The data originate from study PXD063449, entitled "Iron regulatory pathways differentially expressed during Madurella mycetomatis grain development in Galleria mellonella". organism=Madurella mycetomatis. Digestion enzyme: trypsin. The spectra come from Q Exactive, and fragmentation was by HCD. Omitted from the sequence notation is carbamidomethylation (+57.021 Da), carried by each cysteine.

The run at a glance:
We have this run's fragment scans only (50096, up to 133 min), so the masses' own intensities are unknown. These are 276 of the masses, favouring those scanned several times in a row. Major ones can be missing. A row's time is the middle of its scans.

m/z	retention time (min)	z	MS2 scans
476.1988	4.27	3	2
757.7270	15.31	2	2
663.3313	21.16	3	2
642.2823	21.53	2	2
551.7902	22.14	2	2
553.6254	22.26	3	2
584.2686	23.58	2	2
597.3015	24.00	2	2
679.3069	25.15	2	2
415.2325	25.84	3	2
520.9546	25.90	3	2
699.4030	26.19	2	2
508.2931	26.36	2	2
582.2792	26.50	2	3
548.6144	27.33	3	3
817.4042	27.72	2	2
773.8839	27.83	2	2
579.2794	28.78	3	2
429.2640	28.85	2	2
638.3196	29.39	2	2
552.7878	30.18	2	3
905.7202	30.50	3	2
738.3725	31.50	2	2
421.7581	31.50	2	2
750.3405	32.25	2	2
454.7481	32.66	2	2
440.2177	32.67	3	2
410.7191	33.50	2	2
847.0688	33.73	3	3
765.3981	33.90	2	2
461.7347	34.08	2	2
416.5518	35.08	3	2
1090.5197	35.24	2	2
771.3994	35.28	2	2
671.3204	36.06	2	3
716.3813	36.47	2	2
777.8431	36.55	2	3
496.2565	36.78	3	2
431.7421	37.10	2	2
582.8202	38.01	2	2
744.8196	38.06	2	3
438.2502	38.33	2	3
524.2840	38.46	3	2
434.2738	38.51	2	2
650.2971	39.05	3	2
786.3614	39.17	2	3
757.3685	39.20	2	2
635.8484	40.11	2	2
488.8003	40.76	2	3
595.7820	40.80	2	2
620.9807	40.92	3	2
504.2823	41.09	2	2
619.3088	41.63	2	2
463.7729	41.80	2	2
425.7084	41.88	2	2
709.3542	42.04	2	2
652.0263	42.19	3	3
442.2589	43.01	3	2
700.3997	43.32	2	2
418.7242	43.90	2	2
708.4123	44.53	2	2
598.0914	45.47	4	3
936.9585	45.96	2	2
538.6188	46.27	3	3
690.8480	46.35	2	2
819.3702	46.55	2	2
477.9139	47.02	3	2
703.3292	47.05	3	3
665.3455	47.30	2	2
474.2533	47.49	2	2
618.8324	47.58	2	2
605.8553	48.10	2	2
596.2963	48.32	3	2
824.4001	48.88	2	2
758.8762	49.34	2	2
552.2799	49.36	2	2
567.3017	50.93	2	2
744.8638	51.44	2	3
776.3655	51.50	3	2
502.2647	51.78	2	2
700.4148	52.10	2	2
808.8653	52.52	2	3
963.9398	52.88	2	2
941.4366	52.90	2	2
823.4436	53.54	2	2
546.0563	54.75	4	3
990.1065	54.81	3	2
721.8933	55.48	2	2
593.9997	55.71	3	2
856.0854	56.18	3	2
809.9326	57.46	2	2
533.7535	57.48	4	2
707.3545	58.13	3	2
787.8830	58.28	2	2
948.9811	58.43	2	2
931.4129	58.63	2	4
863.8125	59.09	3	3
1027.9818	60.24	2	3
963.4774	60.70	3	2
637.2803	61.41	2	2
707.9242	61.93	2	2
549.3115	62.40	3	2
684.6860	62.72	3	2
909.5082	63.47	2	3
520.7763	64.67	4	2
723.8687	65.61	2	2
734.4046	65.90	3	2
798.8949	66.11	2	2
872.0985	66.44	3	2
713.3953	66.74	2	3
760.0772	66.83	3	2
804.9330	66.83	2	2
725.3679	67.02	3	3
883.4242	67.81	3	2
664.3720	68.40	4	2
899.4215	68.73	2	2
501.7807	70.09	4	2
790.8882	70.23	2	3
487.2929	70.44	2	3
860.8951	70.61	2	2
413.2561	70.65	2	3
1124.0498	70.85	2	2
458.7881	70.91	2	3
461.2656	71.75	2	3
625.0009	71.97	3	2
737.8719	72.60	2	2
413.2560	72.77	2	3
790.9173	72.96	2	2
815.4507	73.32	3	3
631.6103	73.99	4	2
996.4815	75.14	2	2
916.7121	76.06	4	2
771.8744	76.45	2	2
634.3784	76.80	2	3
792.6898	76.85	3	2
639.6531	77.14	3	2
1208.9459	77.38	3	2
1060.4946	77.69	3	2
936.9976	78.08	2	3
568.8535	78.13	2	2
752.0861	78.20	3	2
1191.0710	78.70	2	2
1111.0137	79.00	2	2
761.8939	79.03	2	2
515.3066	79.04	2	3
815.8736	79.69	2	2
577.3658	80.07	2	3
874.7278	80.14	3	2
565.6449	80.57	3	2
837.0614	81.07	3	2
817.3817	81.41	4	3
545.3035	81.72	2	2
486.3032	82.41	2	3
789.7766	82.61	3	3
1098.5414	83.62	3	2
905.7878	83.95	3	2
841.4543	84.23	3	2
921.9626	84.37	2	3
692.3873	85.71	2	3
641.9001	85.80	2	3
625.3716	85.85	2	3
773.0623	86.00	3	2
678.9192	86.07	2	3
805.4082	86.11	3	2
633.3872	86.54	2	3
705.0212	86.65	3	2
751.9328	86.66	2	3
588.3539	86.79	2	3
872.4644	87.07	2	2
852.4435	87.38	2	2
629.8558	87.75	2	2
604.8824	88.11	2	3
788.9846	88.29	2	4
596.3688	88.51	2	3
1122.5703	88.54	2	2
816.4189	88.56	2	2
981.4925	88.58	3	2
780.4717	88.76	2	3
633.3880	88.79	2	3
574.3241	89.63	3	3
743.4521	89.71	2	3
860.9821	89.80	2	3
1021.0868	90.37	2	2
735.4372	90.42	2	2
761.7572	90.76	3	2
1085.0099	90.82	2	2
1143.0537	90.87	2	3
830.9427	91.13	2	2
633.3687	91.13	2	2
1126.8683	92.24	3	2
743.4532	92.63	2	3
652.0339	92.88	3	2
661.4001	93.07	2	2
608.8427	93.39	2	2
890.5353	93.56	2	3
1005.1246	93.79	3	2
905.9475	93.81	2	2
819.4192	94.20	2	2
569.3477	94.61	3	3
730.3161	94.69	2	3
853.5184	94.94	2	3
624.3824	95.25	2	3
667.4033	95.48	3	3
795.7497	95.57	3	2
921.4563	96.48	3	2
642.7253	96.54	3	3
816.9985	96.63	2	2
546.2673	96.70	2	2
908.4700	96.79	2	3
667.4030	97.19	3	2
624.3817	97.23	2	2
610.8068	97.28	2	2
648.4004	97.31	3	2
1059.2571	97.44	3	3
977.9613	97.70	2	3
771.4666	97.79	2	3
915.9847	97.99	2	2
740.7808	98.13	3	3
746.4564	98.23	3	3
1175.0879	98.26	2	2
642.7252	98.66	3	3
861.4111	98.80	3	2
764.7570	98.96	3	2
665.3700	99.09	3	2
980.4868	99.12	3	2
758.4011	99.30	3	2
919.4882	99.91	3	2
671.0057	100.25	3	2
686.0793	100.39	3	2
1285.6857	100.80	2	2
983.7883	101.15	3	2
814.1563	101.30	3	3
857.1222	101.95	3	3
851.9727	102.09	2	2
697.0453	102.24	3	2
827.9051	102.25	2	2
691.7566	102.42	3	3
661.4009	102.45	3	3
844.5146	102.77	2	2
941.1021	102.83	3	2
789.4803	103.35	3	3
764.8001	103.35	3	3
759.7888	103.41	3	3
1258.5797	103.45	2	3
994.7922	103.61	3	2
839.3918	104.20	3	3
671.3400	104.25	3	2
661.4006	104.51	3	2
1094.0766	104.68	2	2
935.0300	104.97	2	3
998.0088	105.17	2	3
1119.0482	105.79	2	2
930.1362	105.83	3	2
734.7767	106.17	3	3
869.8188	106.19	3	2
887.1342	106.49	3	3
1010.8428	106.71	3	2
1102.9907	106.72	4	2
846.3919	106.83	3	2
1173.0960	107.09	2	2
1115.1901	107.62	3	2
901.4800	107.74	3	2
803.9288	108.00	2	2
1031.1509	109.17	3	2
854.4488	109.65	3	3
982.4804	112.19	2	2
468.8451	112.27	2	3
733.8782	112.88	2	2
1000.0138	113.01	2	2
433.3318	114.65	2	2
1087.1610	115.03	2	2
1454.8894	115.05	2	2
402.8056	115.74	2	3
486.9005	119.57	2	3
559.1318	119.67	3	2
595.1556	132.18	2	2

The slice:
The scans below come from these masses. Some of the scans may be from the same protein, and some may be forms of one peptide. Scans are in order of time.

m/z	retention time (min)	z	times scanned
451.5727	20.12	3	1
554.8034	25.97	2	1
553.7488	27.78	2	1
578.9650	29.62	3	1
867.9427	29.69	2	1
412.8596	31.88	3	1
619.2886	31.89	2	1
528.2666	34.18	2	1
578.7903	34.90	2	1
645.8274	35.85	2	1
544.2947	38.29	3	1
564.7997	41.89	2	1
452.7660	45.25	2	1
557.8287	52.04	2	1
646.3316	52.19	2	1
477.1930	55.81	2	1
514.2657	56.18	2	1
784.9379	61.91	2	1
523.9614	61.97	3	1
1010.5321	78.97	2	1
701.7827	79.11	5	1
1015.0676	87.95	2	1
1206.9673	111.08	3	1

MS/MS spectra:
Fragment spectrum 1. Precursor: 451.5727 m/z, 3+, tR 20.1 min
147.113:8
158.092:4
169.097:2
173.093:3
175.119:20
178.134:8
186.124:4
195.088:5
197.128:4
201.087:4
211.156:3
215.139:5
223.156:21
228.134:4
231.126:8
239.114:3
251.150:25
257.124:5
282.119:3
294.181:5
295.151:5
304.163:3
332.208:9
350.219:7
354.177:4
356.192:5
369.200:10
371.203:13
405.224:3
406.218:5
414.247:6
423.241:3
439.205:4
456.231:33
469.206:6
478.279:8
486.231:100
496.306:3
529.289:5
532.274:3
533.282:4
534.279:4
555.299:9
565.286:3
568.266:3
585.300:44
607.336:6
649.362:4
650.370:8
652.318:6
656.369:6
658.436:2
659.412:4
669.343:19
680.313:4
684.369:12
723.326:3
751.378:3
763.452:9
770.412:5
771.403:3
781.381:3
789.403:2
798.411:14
Candidate sequences:
- RVDDVVNVSGHR: very strong
Source protein: Acetyl-coenzyme A synthetase (MMYC01_200730, A0A175WGR3)
Explained peaks: 158.092 (y1-17) | 175.119 (y1) | 195.088 (int(GH)) | 282.119 (int(SGH)) | 295.151 (y2-17) | 354.177 (b3-17) | 369.200 (y3) | 371.203 (b3) | 439.205 (y4-17) | 456.231 (y4) | 469.206 (b4-17) | 486.231 (b4) | 555.299 (y5) | 585.300 (b5) | 652.318 (y6-17) | 656.369 (a6) | 669.343 (y6) | 684.369 (b6) | 751.378 (y7-17) | 770.412 (a7) | 781.381 (b7-17) | 798.411 (b7)

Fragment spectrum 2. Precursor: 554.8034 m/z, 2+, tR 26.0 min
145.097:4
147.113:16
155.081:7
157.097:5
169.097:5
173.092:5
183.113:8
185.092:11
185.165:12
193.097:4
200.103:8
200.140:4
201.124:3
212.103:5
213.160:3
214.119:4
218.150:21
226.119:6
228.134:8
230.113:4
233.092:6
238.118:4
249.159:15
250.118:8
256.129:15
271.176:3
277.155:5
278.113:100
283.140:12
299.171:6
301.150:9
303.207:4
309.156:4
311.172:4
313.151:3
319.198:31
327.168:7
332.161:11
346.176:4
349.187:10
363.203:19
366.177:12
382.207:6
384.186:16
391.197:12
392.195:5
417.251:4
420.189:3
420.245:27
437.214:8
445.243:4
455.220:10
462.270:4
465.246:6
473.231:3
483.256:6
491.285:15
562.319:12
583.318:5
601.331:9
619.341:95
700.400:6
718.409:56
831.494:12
Candidate sequences:
- GGYLVGAATTAK: very strong
Source protein: Acetyl-coenzyme A synthetase (MMYC01_200730, A0A175WGR3)
Explained peaks: 145.097 (int(AT-28)) | 147.113 (y1) | 155.081 (int(AT-18)) | 157.097 (int(VG)) | 173.092 (int(AT)) | 185.165 (int(LV-28)) | 200.103 (int(GAA)) | 200.140 (y2-18) | 201.124 (y2-17) | 213.160 (int(LV)) | 218.150 (y2) | 228.134 (int(VGA)) | 249.159 (int(YL-28)) | 250.118 (a3) | 277.155 (int(YL)) | 278.113 (b3) | 299.171 (int(VGAA)) | 301.150 (int(GAAT)) | 319.198 (y3) | 363.203 (a4) | 391.197 (b4) | 420.245 (y4) | 491.285 (y5) | 562.319 (y6) | 601.331 (y7-18) | 619.341 (y7) | 700.400 (y8-18) | 718.409 (y8) | 831.494 (y9)

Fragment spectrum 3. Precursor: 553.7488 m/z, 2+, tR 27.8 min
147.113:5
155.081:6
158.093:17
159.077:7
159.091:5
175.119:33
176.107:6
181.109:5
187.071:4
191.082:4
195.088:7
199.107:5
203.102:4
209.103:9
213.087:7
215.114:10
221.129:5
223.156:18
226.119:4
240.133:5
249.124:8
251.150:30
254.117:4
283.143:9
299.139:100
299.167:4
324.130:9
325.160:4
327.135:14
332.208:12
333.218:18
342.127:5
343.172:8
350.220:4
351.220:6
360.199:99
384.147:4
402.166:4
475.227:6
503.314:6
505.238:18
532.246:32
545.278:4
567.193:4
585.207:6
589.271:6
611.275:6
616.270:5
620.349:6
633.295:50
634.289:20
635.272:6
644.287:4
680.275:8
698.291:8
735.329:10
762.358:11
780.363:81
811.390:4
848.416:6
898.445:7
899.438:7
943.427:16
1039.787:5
Candidate sequences:
- YYFTGDGAGR: very strong
Source protein: Acetyl-coenzyme A synthetase (MMYC01_200730, A0A175WGR3)
Explained peaks: 158.093 (y1-17) | 159.077 (int(TG)) | 175.119 (y1) | 215.114 (y2-17) | 221.129 (int(FT-28)) | 249.124 (int(FT)) | 299.139 (a2) | 327.135 (b2) | 343.172 (y4-17) | 360.199 (y4) | 475.227 (y5) | 532.246 (y6) | 616.270 (y7-17) | 633.295 (y7) | 762.358 (y8-18) | 780.363 (y8) | 943.427 (y9)

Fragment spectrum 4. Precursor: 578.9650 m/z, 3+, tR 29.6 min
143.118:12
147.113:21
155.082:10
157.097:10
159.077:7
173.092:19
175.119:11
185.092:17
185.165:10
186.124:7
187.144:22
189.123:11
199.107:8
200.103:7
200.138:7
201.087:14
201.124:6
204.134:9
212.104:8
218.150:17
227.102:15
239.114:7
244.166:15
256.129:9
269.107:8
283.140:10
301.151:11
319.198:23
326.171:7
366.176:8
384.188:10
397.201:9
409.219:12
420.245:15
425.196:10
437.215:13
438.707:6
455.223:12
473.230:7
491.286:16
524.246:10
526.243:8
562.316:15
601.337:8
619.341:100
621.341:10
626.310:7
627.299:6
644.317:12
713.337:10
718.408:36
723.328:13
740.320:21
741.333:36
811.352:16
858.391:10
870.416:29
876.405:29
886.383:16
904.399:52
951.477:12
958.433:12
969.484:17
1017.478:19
Relative to scan 2, the neutral mass is about 626.28 Da heavier. Shared peaks include scan 2's y1, y2, y3, y4, y5, y6, y7 and y8. Shifted by that mass: that scan's b3 to 904.399 (b9 here), b4 to 1017.478 (b10 here).
Candidate sequences:
- GVMHTTGGYLVGAATTAK: very strong
Source protein: Acetyl-coenzyme A synthetase (MMYC01_200730, A0A175WGR3)
Explained peaks: 147.113 (y1) | 155.082 (int(AT-18)) | 157.097 (b2) | 159.077 (int(TG)) | 173.092 (int(AT)) | 200.103 (int(GAA)) | 200.138 (y2-18) | 201.124 (y2-17) | 218.150 (y2) | 239.114 (int(HT)) | 269.107 (int(MH)) | 301.151 (int(GAAT)) | 319.198 (y3) | 397.201 (a4) | 420.245 (y4) | 425.196 (b4) | 491.286 (y5) | 526.243 (b5) | 562.316 (y6) | 619.341 (y7) | 713.337 (a8) | 718.408 (y8) | 723.328 (b8-18) | 741.333 (b8) | 876.405 (a9) | 886.383 (b9-18) | 904.399 (b9) | 1017.478 (b10)

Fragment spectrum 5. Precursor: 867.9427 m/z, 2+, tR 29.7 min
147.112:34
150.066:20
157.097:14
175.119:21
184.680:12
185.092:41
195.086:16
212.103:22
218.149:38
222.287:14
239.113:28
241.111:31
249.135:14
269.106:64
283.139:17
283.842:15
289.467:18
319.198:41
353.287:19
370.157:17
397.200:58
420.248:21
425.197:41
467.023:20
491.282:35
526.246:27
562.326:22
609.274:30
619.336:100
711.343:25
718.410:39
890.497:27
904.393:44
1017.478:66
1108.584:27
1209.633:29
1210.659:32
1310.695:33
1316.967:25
Same neutral mass as scan 4, at another charge and at about the same time. Recurring here: scan 4's y1, y2, y3, y4, y5, y6, y7 and y8.
Candidate sequences:
- GVMHTTGGYLVGAATTAK: very strong
Source protein: Acetyl-coenzyme A synthetase (MMYC01_200730, A0A175WGR3)
Explained peaks: 147.112 (y1) | 157.097 (b2) | 218.149 (y2) | 239.113 (int(HT)) | 241.111 (int(MH-28)) | 269.106 (int(MH)) | 319.198 (y3) | 397.200 (a4) | 420.248 (y4) | 425.197 (b4) | 491.282 (y5) | 526.246 (b5) | 562.326 (y6) | 609.274 (b6-18) | 619.336 (y7) | 718.410 (y8) | 904.393 (b9) | 1017.478 (b10) | 1108.584 (y12) | 1209.633 (y13) | 1310.695 (y14)

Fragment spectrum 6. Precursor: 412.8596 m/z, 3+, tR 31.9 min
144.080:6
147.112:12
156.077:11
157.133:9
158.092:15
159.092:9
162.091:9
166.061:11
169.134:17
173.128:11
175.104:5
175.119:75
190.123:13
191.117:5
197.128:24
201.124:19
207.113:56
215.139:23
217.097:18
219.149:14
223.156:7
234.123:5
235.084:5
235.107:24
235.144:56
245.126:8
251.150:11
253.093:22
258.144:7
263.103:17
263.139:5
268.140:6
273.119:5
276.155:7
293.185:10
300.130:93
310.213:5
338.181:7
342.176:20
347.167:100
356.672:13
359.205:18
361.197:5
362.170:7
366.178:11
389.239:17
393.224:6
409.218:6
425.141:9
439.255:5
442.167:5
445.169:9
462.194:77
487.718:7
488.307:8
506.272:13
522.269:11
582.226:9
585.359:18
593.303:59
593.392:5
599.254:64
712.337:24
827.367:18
Candidate sequences:
- YVFDIHDGDR: very strong
Source protein: Acetyl-coenzyme A synthetase (MMYC01_200730, A0A175WGR3)
Explained peaks: 158.092 (y1-17) | 175.119 (y1) | 223.156 (int(IH-28)) | 235.107 (int(FD-28)) | 235.144 (a2) | 245.126 (b2-18) | 251.150 (int(IH)) | 253.093 (int(HD)) | 263.103 (int(FD)) | 263.139 (b2) | 273.119 (y2-17) | 300.130 (y5^2+) | 347.167 (y3) | 356.672 (y6^2+) | 362.170 (int(VFD)) | 366.178 (int(DIH)) | 425.141 (int(HDGD)) | 445.169 (y4-17) | 462.194 (y4) | 487.718 (y8^2+) | 582.226 (y5-17) | 599.254 (y5) | 712.337 (y6) | 827.367 (y7)

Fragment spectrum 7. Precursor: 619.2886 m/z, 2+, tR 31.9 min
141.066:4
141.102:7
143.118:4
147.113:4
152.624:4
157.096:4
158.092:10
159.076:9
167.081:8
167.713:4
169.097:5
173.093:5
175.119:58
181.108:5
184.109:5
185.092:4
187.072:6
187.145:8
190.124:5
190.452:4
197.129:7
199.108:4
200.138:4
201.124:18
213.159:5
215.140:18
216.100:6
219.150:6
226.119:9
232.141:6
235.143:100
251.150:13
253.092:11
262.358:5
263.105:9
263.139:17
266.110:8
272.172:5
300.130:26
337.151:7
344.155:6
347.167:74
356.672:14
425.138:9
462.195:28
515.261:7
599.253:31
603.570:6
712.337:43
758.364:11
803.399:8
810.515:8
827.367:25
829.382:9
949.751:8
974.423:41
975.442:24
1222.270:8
Candidate sequences:
- YVFDIHDGDR isolated at M+1: very strong
Source protein: Acetyl-coenzyme A synthetase (MMYC01_200730, A0A175WGR3)
Explained peaks: 158.092 (y1-17) | 175.119 (y1) | 235.143 (a2) | 251.150 (int(IH)) | 253.092 (int(HD)) | 263.139 (b2) | 300.130 (y5^2+) | 347.167 (y3) | 356.672 (y6^2+) | 425.138 (int(HDGD)) | 462.195 (y4) | 599.253 (y5) | 712.337 (y6) | 827.367 (y7)

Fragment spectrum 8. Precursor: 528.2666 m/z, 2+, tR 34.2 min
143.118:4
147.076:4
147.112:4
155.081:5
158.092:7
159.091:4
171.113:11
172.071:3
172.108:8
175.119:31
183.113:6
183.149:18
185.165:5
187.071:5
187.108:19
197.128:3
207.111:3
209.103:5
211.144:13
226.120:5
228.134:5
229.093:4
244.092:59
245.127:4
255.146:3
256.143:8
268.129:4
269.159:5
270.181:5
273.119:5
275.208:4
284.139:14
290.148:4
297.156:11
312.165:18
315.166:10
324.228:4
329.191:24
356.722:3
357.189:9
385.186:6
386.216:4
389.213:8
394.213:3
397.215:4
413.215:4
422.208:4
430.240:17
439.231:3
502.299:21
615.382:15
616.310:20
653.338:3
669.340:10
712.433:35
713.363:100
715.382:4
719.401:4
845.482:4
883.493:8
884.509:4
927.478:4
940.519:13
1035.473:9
Candidate sequences:
- GADVPWTPGR: very strong
Source protein: Acetyl-coenzyme A synthetase (MMYC01_200730, A0A175WGR3)
Explained peaks: 155.081 (int(PG)) | 158.092 (y1-17) | 159.091 (imm W) | 175.119 (y1) | 187.071 (int(AD)) | 197.128 (int(VP)) | 244.092 (b3) | 256.143 (int(PW-28)) | 284.139 (int(PW)) | 312.165 (y3-17) | 329.191 (y3) | 357.189 (y6^2+) | 385.186 (int(PWT)) | 413.215 (y4-17) | 422.208 (b5-18) | 430.240 (y4) | 616.310 (y5) | 713.363 (y6) | 927.478 (y8)

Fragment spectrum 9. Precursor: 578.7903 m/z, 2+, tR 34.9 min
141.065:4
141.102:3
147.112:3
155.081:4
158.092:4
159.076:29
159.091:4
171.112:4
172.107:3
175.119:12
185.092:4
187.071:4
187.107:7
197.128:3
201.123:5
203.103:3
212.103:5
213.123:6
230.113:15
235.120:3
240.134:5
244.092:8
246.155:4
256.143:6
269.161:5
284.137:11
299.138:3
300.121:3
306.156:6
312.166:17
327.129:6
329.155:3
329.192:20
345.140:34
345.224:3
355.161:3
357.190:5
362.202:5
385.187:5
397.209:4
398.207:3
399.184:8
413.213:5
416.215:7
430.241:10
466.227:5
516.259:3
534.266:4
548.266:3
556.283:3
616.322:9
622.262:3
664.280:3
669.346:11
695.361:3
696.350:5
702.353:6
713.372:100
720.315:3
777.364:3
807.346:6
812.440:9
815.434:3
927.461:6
Against scan 8, the neutral mass is about 101.05 Da heavier. Recurring here: scan 8's y1, y3, y4, y5, y6, y6^2+ and y8. Moved by the same mass: scan 8's b3 to 345.140 (b4 here).
Candidate sequences:
- TGADVPWTPGR: very strong
Source protein: Acetyl-coenzyme A synthetase (MMYC01_200730, A0A175WGR3)
Explained peaks: 141.065 (b2-18) | 155.081 (int(PG)) | 158.092 (y1-17) | 159.076 (b2) | 159.091 (imm W) | 175.119 (y1) | 187.071 (int(AD)) | 197.128 (int(VP)) | 212.103 (b3-18) | 230.113 (b3) | 244.092 (int(GAD)) | 256.143 (int(PW-28)) | 284.137 (int(PW)) | 312.166 (y3-17) | 327.129 (b4-18) | 329.192 (y3) | 345.140 (b4) | 357.190 (y6^2+) | 385.187 (int(PWT)) | 398.207 (y7-17^2+) | 413.213 (y4-17) | 430.241 (y4) | 616.322 (y5) | 695.361 (y6-18) | 696.350 (y6-17) | 713.372 (y6) | 812.440 (y7) | 927.461 (y8)

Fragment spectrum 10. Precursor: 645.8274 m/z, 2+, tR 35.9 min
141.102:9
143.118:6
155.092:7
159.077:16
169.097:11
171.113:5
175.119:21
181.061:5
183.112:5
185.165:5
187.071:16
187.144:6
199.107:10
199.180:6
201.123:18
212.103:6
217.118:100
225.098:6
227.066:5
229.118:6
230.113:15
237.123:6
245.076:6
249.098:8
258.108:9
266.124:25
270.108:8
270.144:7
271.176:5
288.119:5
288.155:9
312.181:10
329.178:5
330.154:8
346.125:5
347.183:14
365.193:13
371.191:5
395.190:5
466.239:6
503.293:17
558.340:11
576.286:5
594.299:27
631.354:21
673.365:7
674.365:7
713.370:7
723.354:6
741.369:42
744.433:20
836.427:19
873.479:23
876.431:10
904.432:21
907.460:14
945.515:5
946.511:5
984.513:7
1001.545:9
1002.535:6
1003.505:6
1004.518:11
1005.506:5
Candidate sequences:
- HQVTQFYVAPT: very strong
Source protein: Acetyl-coenzyme A synthetase (MMYC01_200730, A0A175WGR3)
Explained peaks: 141.102 (int(AP-28)) | 143.118 (int(VA-28)) | 169.097 (int(AP)) | 171.113 (int(VA)) | 183.112 (int(VT-18)) | 199.107 (y2-18) | 201.123 (int(VT)) | 212.103 (int(TQ-18)) | 217.118 (y2) | 230.113 (int(TQ)) | 249.098 (b2-17) | 266.124 (b2) | 270.144 (y3-18) | 288.155 (y3) | 347.183 (b3-18) | 365.193 (b3) | 371.191 (b6^2+) | 466.239 (b4) | 576.286 (b5-18) | 594.299 (b5) | 713.370 (a6) | 723.354 (b6-18) | 741.369 (b6) | 876.431 (a7) | 904.432 (b7) | 1003.505 (b8)

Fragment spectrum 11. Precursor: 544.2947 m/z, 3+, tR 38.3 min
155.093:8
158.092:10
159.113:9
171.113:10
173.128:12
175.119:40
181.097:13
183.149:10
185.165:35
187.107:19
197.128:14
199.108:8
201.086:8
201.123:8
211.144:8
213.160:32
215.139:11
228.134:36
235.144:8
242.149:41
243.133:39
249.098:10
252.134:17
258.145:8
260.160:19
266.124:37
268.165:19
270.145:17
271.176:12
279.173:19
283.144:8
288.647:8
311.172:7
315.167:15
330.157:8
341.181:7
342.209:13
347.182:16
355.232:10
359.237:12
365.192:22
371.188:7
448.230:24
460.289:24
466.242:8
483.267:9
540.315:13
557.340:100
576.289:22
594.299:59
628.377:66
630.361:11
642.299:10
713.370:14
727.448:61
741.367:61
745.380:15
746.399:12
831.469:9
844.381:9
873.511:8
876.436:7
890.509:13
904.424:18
Compared with scan 10, the neutral mass is about 340.22 Da heavier. Recurring here: that scan's b2, b3, b4, b5, b6, b6^2+ and b7. Shifted by that mass: that scan's y2 to 557.340 (y5 here), y3 to 628.377 (y6 here).
Candidate sequences:
- HQVTQFYVAPTALR: very strong
Source protein: Acetyl-coenzyme A synthetase (MMYC01_200730, A0A175WGR3)
Explained peaks: 158.092 (y1-17) | 171.113 (int(VA)) | 173.128 (int(VT-28)) | 175.119 (y1) | 181.097 (int(PT-18)) | 199.108 (int(PT)) | 201.123 (int(VT)) | 228.134 (int(QV)) | 249.098 (b2-17) | 252.134 (int(APT-18)) | 266.124 (b2) | 268.165 (int(VAP)) | 270.145 (int(APT)) | 271.176 (y2-17) | 279.173 (y5^2+) | 288.647 (b5-18^2+) | 341.181 (int(APTA)) | 347.182 (b3-18) | 359.237 (y3) | 365.192 (b3) | 371.188 (b6^2+) | 448.230 (b4-18) | 460.289 (y4) | 466.242 (b4) | 540.315 (y5-17) | 557.340 (y5) | 576.289 (b5-18) | 594.299 (b5) | 628.377 (y6) | 713.370 (a6) | 727.448 (y7) | 741.367 (b6) | 876.436 (a7) | 890.509 (y8) | 904.424 (b7)

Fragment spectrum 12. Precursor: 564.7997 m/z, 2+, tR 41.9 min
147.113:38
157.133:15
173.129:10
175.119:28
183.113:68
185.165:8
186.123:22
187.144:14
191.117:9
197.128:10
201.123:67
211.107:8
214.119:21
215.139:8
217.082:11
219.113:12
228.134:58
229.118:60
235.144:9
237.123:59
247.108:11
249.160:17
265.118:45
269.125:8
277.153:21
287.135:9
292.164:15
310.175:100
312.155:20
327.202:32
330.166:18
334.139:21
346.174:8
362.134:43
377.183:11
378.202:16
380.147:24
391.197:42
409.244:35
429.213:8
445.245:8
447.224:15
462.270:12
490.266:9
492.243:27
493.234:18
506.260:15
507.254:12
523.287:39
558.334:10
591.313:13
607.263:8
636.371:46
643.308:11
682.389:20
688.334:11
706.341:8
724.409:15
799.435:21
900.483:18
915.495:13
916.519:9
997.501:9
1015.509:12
Candidate sequences:
- LDTYLNVYK: very strong
Source protein: Acetyl-coenzyme A synthetase (MMYC01_200730, A0A175WGR3)
Explained peaks: 147.113 (y1) | 201.123 (a2) | 211.107 (b2-18) | 229.118 (b2) | 292.164 (y2-18) | 310.175 (y2) | 312.155 (b3-18) | 327.202 (int(LNV)) | 330.166 (b3) | 362.134 (int(DTY-18)) | 377.183 (int(NVY)) | 378.202 (int(TYL)) | 380.147 (int(DTY)) | 391.197 (int(YLN)) | 409.244 (y3) | 490.266 (int(YLNV)) | 492.243 (int(TYLN)) | 493.234 (b4) | 506.260 (y4-17) | 523.287 (y4) | 636.371 (y5) | 799.435 (y6) | 900.483 (y7) | 997.501 (y8-18) | 1015.509 (y8)

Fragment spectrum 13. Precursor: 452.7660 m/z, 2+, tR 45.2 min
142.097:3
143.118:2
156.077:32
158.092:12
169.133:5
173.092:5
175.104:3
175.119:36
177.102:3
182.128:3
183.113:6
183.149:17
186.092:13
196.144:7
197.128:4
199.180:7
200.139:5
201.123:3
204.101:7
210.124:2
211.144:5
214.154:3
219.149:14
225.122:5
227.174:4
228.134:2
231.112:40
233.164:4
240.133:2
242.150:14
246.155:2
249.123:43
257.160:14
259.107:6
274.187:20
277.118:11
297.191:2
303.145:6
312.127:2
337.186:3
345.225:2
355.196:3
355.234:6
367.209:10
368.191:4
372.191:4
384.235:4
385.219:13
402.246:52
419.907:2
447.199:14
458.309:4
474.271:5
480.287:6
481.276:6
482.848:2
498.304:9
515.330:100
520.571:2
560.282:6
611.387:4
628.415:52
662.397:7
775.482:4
Candidate sequences:
- EFILQVR: very strong
Source protein: Acetyl-coenzyme A synthetase (MMYC01_200730, A0A175WGR3)
Explained peaks: 158.092 (y1-17) | 175.119 (y1) | 199.180 (int(IL-28)) | 200.139 (int(QV-28)) | 214.154 (int(LQ-28)) | 227.174 (int(IL)) | 228.134 (int(QV)) | 242.150 (int(LQ)) | 249.123 (a2) | 257.160 (y2-17) | 259.107 (b2-18) | 274.187 (y2) | 277.118 (b2) | 355.234 (int(ILQ)) | 372.191 (b3-18) | 384.235 (y3-18) | 385.219 (y3-17) | 402.246 (y3) | 498.304 (y4-17) | 515.330 (y4) | 611.387 (y5-17) | 628.415 (y5) | 775.482 (y6)

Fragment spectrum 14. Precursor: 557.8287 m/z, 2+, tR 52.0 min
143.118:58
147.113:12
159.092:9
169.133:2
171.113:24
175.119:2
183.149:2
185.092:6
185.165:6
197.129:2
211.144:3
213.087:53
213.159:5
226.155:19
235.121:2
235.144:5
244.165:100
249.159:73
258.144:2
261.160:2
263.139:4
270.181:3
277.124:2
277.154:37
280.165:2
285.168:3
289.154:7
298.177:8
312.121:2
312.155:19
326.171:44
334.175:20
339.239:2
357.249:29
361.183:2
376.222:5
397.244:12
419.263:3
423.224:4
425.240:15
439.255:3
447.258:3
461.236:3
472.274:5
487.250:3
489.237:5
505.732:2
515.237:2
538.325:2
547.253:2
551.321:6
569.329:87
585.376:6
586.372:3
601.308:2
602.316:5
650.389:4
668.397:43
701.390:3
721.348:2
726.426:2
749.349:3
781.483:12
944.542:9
Candidate sequences:
- AVYIVPDLPK: very strong
Source protein: Acetyl-coenzyme A synthetase (MMYC01_200730, A0A175WGR3)
Explained peaks: 143.118 (a2) | 147.113 (y1) | 169.133 (int(VP-28)) | 171.113 (b2) | 183.149 (int(LP-28)) | 185.092 (int(PD-28)) | 185.165 (int(IV-28)) | 197.129 (int(VP)) | 211.144 (int(LP)) | 213.087 (int(PD)) | 213.159 (int(IV)) | 226.155 (y2-18) | 235.144 (int(VY-28)) | 244.165 (y2) | 249.159 (int(YI-28)) | 263.139 (int(VY)) | 277.154 (int(YI)) | 285.168 (y5^2+) | 312.155 (int(VPD)) | 326.171 (int(PDL)) | 334.175 (b3) | 339.239 (y3-18) | 357.249 (y3) | 376.222 (int(VYI)) | 419.263 (a4) | 423.224 (int(PDLP)) | 425.240 (int(IVPD)) | 447.258 (b4) | 472.274 (y4) | 551.321 (y5-18) | 569.329 (y5) | 650.389 (y6-18) | 668.397 (y6) | 781.483 (y7) | 944.542 (y8)

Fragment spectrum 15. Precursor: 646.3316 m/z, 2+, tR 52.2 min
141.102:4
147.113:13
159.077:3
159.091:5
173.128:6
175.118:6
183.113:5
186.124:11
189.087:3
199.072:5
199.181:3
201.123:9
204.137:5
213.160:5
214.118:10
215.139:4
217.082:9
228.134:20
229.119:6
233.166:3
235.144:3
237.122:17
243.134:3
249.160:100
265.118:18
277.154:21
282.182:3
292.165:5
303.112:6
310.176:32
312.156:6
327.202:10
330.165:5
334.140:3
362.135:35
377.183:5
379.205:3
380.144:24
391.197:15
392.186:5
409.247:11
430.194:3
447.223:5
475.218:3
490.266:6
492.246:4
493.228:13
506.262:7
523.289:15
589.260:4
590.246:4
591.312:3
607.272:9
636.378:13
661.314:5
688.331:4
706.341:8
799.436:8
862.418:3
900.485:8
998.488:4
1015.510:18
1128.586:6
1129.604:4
Relative to scan 12, this peptide measures about 163.06 Da heavier. The peaks in common include that scan's y1, y2, y3, y4, y5, y6, y7 and y8. Moved by the same mass: that scan's b2 to 392.186 (b3 here), b3 to 493.228 (b4 here).
Candidate sequences:
- YLDTYLNVYK: very strong
Source protein: Acetyl-coenzyme A synthetase (MMYC01_200730, A0A175WGR3)
Explained peaks: 147.113 (y1) | 186.124 (int(NV-28)) | 189.087 (int(DT-28)) | 199.072 (int(DT-18)) | 201.123 (int(LD-28)) | 214.118 (int(NV)) | 217.082 (int(DT)) | 228.134 (int(LN)) | 229.119 (int(LD)) | 237.122 (int(TY-28)) | 249.160 (a2) | 265.118 (int(TY)) | 277.154 (b2) | 292.165 (y2-18) | 310.176 (y2) | 312.156 (int(LDT-18)) | 327.202 (int(LNV)) | 330.165 (int(LDT)) | 362.135 (int(DTY-18)) | 377.183 (int(NVY)) | 380.144 (int(DTY)) | 391.197 (int(YLN)) | 392.186 (b3) | 409.247 (y3) | 475.218 (b4-18) | 490.266 (int(YLNV)) | 492.246 (int(TYLN)) | 493.228 (b4) | 506.262 (y4-17) | 523.289 (y4) | 636.378 (y5) | 799.436 (y6) | 900.485 (y7) | 998.488 (y8-17) | 1015.510 (y8) | 1128.586 (y9)

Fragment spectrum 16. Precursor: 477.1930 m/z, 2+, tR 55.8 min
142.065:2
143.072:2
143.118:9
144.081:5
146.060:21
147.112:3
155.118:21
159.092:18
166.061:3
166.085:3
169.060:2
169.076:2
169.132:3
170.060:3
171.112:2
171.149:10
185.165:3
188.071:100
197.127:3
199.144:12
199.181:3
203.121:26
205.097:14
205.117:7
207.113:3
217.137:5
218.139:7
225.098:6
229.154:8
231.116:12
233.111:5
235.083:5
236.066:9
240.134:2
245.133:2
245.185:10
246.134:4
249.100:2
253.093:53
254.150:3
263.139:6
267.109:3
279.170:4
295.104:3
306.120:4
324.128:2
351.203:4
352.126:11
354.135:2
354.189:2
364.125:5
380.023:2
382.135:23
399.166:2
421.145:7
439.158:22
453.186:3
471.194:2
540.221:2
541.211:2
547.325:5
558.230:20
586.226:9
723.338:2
Candidate sequences:
- DHEGFYW: strong
Source protein: Acetyl-coenzyme A synthetase (MMYC01_200730, A0A175WGR3)
Explained peaks: 159.092 (imm W) | 205.097 (y1) | 225.098 (a2) | 235.083 (b2-18) | 253.093 (b2) | 306.120 (int(HEG-18)) | 324.128 (int(HEG)) | 364.125 (b3-18) | 382.135 (b3) | 421.145 (b4-18) | 439.158 (b4) | 471.194 (int(HEGF)) | 558.230 (a5) | 586.226 (b5)

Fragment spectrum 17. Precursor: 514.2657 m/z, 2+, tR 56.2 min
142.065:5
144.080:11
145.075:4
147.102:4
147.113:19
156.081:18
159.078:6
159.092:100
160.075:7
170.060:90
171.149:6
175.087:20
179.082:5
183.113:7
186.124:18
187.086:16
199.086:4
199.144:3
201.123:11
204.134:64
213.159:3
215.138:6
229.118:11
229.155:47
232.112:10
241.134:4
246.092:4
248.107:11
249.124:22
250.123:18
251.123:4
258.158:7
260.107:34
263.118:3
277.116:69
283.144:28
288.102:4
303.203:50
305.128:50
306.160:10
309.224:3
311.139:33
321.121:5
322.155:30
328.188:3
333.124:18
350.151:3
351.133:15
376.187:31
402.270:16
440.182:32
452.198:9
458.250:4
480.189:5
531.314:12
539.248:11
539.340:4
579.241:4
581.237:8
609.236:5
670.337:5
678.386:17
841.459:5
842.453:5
Candidate sequences:
- WYFEVVGK: very strong
Source protein: Acetyl-coenzyme A synthetase (MMYC01_200730, A0A175WGR3)
Explained peaks: 147.113 (y1) | 159.092 (imm W) | 186.124 (y2-18) | 204.134 (y2) | 303.203 (y3) | 322.155 (a2) | 328.188 (int(EVV)) | 350.151 (b2) | 376.187 (int(FEV)) | 402.270 (y4) | 440.182 (int(YFE)) | 531.314 (y5) | 539.248 (int(YFEV)) | 678.386 (y6) | 841.459 (y7)

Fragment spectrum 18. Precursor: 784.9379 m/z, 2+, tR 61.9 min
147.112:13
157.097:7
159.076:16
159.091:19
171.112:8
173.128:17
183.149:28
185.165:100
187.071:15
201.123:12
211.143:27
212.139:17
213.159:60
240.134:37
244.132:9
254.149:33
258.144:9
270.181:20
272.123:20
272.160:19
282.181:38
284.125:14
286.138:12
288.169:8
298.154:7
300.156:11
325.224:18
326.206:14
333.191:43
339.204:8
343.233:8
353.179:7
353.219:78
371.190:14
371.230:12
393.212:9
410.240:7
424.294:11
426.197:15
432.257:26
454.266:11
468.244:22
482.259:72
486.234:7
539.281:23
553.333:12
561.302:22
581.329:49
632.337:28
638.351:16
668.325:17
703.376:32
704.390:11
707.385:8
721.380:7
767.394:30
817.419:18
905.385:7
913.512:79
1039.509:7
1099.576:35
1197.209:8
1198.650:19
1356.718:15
Candidate sequences:
- VLGTVGEPIAAEVWK: very strong
Source protein: Acetyl-coenzyme A synthetase (MMYC01_200730, A0A175WGR3)
Explained peaks: 147.112 (y1) | 157.097 (int(VG)) | 159.076 (int(GT)) | 159.091 (imm W) | 171.112 (int(LG)) | 173.128 (int(TV-28)) | 183.149 (int(PI-28)) | 185.165 (a2) | 187.071 (int(GE)) | 201.123 (int(TV)) | 211.143 (int(PI)) | 213.159 (b2) | 240.134 (int(GTV-18)) | 254.149 (int(LGT-18)) | 258.144 (int(GTV)) | 270.181 (b3) | 272.123 (int(AAE)) | 272.160 (int(LGT)) | 282.181 (int(PIA)) | 284.125 (int(GEP)) | 286.138 (int(VGE)) | 300.156 (int(AEV)) | 333.191 (y2) | 343.233 (a4) | 353.219 (b4-18) | 371.190 (int(AAEV)) | 371.230 (b4) | 432.257 (y3) | 482.259 (int(PIAAE)) | 486.234 (int(AEVW)) | 561.302 (y4) | 581.329 (int(PIAAEV)) | 632.337 (y5) | 638.351 (b7-18) | 703.376 (y6) | 913.512 (y8) | 1099.576 (y10) | 1198.650 (y11) | 1356.718 (y13)

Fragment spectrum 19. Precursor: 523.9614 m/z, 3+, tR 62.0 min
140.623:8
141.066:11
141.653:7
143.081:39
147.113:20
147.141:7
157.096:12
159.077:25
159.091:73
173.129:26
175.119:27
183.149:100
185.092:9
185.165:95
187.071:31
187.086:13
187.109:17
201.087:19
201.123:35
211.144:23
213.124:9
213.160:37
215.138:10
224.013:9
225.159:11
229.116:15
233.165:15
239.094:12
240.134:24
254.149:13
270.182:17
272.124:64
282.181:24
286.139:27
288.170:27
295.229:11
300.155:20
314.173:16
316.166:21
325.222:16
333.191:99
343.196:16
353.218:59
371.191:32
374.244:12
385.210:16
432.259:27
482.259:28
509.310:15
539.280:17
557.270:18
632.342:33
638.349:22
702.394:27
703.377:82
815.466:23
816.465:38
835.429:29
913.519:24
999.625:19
Candidate sequences:
- VLGTVGEPIAAEVWK isolated at M+1: very strong
Source protein: Acetyl-coenzyme A synthetase (MMYC01_200730, A0A175WGR3)
Explained peaks: 141.066 (int(GT-18)) | 143.081 (int(AA)) | 147.113 (y1) | 157.096 (int(VG)) | 159.077 (int(GT)) | 159.091 (imm W) | 173.129 (int(TV-28)) | 183.149 (int(PI-28)) | 185.165 (a2) | 187.071 (int(GE)) | 201.087 (int(AE)) | 201.123 (int(TV)) | 211.144 (int(PI)) | 213.160 (b2) | 229.116 (int(EV)) | 270.182 (b3) | 272.124 (int(AAE)) | 282.181 (int(PIA)) | 286.139 (int(VGE)) | 300.155 (int(AEV)) | 316.166 (y2-17) | 333.191 (y2) | 353.218 (b4-18) | 371.191 (int(AAEV)) | 385.210 (int(IAAE)) | 432.259 (y3) | 482.259 (int(PIAAE)) | 509.310 (b6-18) | 632.342 (y5) | 638.349 (b7-18) | 703.377 (y6) | 816.465 (y7) | 913.519 (y8)

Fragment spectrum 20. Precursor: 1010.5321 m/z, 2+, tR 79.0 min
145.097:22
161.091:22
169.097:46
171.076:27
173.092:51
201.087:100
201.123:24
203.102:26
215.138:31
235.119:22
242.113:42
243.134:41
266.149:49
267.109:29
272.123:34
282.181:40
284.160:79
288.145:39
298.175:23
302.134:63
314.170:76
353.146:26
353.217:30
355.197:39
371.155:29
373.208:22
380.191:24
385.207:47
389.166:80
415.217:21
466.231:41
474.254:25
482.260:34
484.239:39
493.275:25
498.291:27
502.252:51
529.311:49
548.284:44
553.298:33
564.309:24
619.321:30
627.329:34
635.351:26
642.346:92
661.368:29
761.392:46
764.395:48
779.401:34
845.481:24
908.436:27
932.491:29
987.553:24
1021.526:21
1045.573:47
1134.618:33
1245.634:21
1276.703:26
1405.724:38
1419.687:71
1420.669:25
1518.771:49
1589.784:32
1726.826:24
Candidate sequences:
- LSTAEIEAALIEHPAIAEAA: very strong
Source protein: Acetyl-coenzyme A synthetase (MMYC01_200730, A0A175WGR3)
Explained peaks: 161.091 (y2) | 201.123 (b2) | 272.123 (y3-18) | 282.181 (int(PAI)) | 284.160 (b3-18) | 302.134 (int(TAE)) | 314.170 (int(AEI)) | 353.217 (int(PAIA)) | 355.197 (b4-18) | 373.208 (b4) | 380.191 (int(IEH)) | 385.207 (int(IEAA)) | 389.166 (int(STAE)) | 415.217 (int(TAEI)) | 474.254 (y5) | 482.260 (int(PAIAE)) | 484.239 (b5-18) | 493.275 (int(LIEH)) | 502.252 (b5) | 553.298 (int(PAIAEA)) | 642.346 (y7) | 761.392 (y8-18) | 779.401 (y8) | 908.436 (y9) | 1021.526 (y10) | 1134.618 (y11) | 1276.703 (y13) | 1405.724 (y14)

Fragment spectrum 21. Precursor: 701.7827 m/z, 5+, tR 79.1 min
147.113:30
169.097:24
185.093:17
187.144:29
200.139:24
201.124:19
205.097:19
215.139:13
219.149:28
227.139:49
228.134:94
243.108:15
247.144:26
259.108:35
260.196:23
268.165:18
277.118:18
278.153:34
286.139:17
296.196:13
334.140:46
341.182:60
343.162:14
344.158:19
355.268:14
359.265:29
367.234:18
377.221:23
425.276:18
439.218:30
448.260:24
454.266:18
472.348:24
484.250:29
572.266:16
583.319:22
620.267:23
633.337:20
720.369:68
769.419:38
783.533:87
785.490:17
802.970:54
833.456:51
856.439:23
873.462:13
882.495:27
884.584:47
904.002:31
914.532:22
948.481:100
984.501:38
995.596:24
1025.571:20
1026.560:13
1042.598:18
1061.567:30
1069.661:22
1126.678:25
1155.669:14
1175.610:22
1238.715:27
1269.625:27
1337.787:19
Candidate sequences:
- KILAGEEDQLGDITTLSDPAVVDKIISVVHEAK isolated at M+1: strong
Source protein: Acetyl-coenzyme A synthetase (MMYC01_200730, A0A175WGR3)
Explained peaks: 147.113 (y1) | 200.139 (y2-18) | 201.124 (y2-17) | 228.134 (y6^3+) | 268.165 (int(PAV)) | 286.139 (int(LGD)) | 355.268 (b3) | 367.234 (int(PAVV)) | 484.250 (y4) | 583.319 (y5) | 769.419 (y7) | 802.970 (y15^2+) | 856.439 (b8) | 882.495 (y8) | 904.002 (y17^2+) | 984.501 (b9) | 995.596 (y9) | 1238.715 (y11) | 1269.625 (b12) | 1337.787 (y12)

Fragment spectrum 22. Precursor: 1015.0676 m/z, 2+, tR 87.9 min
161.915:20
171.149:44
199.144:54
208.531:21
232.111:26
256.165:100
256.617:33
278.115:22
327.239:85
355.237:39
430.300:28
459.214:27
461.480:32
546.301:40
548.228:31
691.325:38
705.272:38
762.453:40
Candidate sequences:
- VVGVVDELTGQAVNAFVAIK: strong
Source protein: Acetyl-coenzyme A synthetase (MMYC01_200730, A0A175WGR3)
Explained peaks: 171.149 (a2) | 199.144 (b2) | 256.165 (b3) | 327.239 (a4) | 355.237 (b4) | 430.300 (y4) | 762.453 (y7)

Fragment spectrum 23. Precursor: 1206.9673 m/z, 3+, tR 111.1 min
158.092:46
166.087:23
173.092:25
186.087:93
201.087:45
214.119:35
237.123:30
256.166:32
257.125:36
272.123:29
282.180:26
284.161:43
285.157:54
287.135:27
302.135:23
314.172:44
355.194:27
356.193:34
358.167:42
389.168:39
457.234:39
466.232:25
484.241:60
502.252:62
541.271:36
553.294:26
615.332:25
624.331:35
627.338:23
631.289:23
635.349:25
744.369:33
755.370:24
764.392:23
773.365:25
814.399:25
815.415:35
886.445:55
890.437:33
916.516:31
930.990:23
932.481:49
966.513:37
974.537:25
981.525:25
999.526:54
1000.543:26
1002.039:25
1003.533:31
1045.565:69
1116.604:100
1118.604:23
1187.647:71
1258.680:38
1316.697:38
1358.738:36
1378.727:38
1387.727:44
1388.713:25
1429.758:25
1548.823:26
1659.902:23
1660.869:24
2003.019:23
Candidate sequences:
- LSTAEIEAALIEHPAIAEAAVVGVVDELTGQAVNAF: strong
Source protein: Acetyl-coenzyme A synthetase (MMYC01_200730, A0A175WGR3)
Explained peaks: 166.087 (y1) | 237.123 (y2) | 256.166 (int(AAL)) | 257.125 (int(GQA)) | 272.123 (int(EAA)) | 282.180 (int(PAI)) | 284.161 (b3-18) | 285.157 (int(AVN)) | 287.135 (int(TGQ)) | 302.135 (int(TAE)) | 314.172 (int(AEI)) | 355.194 (b4-18) | 356.193 (int(GQAV)) | 389.168 (int(STAE)) | 484.241 (b5-18) | 502.252 (b5) | 615.332 (b6) | 744.369 (b7) | 815.415 (b8) | 886.445 (b9) | 981.525 (b10-18) | 999.526 (b10) | 1358.738 (y27-17^2+) | 1378.727 (b13) | 1429.758 (y29-17^2+) | 1659.902 (b16)

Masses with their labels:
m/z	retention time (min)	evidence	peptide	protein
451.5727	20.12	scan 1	RVDDVVNVSGHR	Acetyl-coenzyme A synthetase (A0A175WGR3)
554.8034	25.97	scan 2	GGYLVGAATTAK	Acetyl-coenzyme A synthetase (A0A175WGR3)
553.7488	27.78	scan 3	YYFTGDGAGR	Acetyl-coenzyme A synthetase (A0A175WGR3)
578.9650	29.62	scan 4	GVMHTTGGYLVGAATTAK	Acetyl-coenzyme A synthetase (A0A175WGR3)
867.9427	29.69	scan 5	GVMHTTGGYLVGAATTAK	Acetyl-coenzyme A synthetase (A0A175WGR3)
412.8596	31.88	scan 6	YVFDIHDGDR	Acetyl-coenzyme A synthetase (A0A175WGR3)
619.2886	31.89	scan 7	YVFDIHDGDR isolated at M+1	Acetyl-coenzyme A synthetase (A0A175WGR3)
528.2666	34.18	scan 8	GADVPWTPGR	Acetyl-coenzyme A synthetase (A0A175WGR3)
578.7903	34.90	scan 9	TGADVPWTPGR	Acetyl-coenzyme A synthetase (A0A175WGR3)
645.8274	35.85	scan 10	HQVTQFYVAPT	Acetyl-coenzyme A synthetase (A0A175WGR3)
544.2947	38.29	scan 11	HQVTQFYVAPTALR	Acetyl-coenzyme A synthetase (A0A175WGR3)
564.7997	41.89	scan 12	LDTYLNVYK	Acetyl-coenzyme A synthetase (A0A175WGR3)
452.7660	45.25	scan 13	EFILQVR	Acetyl-coenzyme A synthetase (A0A175WGR3)
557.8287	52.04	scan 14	AVYIVPDLPK	Acetyl-coenzyme A synthetase (A0A175WGR3)
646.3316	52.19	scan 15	YLDTYLNVYK	Acetyl-coenzyme A synthetase (A0A175WGR3)
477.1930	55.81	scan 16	DHEGFYW	Acetyl-coenzyme A synthetase (A0A175WGR3)
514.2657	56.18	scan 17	WYFEVVGK	Acetyl-coenzyme A synthetase (A0A175WGR3)
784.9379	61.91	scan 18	VLGTVGEPIAAEVWK	Acetyl-coenzyme A synthetase (A0A175WGR3)
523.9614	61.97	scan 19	VLGTVGEPIAAEVWK isolated at M+1	Acetyl-coenzyme A synthetase (A0A175WGR3)
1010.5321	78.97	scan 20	LSTAEIEAALIEHPAIAEAA	Acetyl-coenzyme A synthetase (A0A175WGR3)
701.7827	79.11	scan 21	KILAGEEDQLGDITTLSDPAVVDKIISVVHEAK isolated at M+1	Acetyl-coenzyme A synthetase (A0A175WGR3)
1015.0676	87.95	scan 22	VVGVVDELTGQAVNAFVAIK	Acetyl-coenzyme A synthetase (A0A175WGR3)
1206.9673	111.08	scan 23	LSTAEIEAALIEHPAIAEAAVVGVVDELTGQAVNAF	Acetyl-coenzyme A synthetase (A0A175WGR3)

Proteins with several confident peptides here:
- Scans 1, 2, 3, 4, 5, 6, 7, 8, 9, 10, 11, 12, 13, 14, 15, 16, 17, 18, 19, 20, 21, 22 and 23: 20 peptides of Acetyl-coenzyme A synthetase (MMYC01_200730, A0A175WGR3). These scans cover residues 229-239, 279-306, 355-368, 387-409, 491-500, 502-518, 522-573, 585-591, 602-611 and 624-656 of its 658 residues.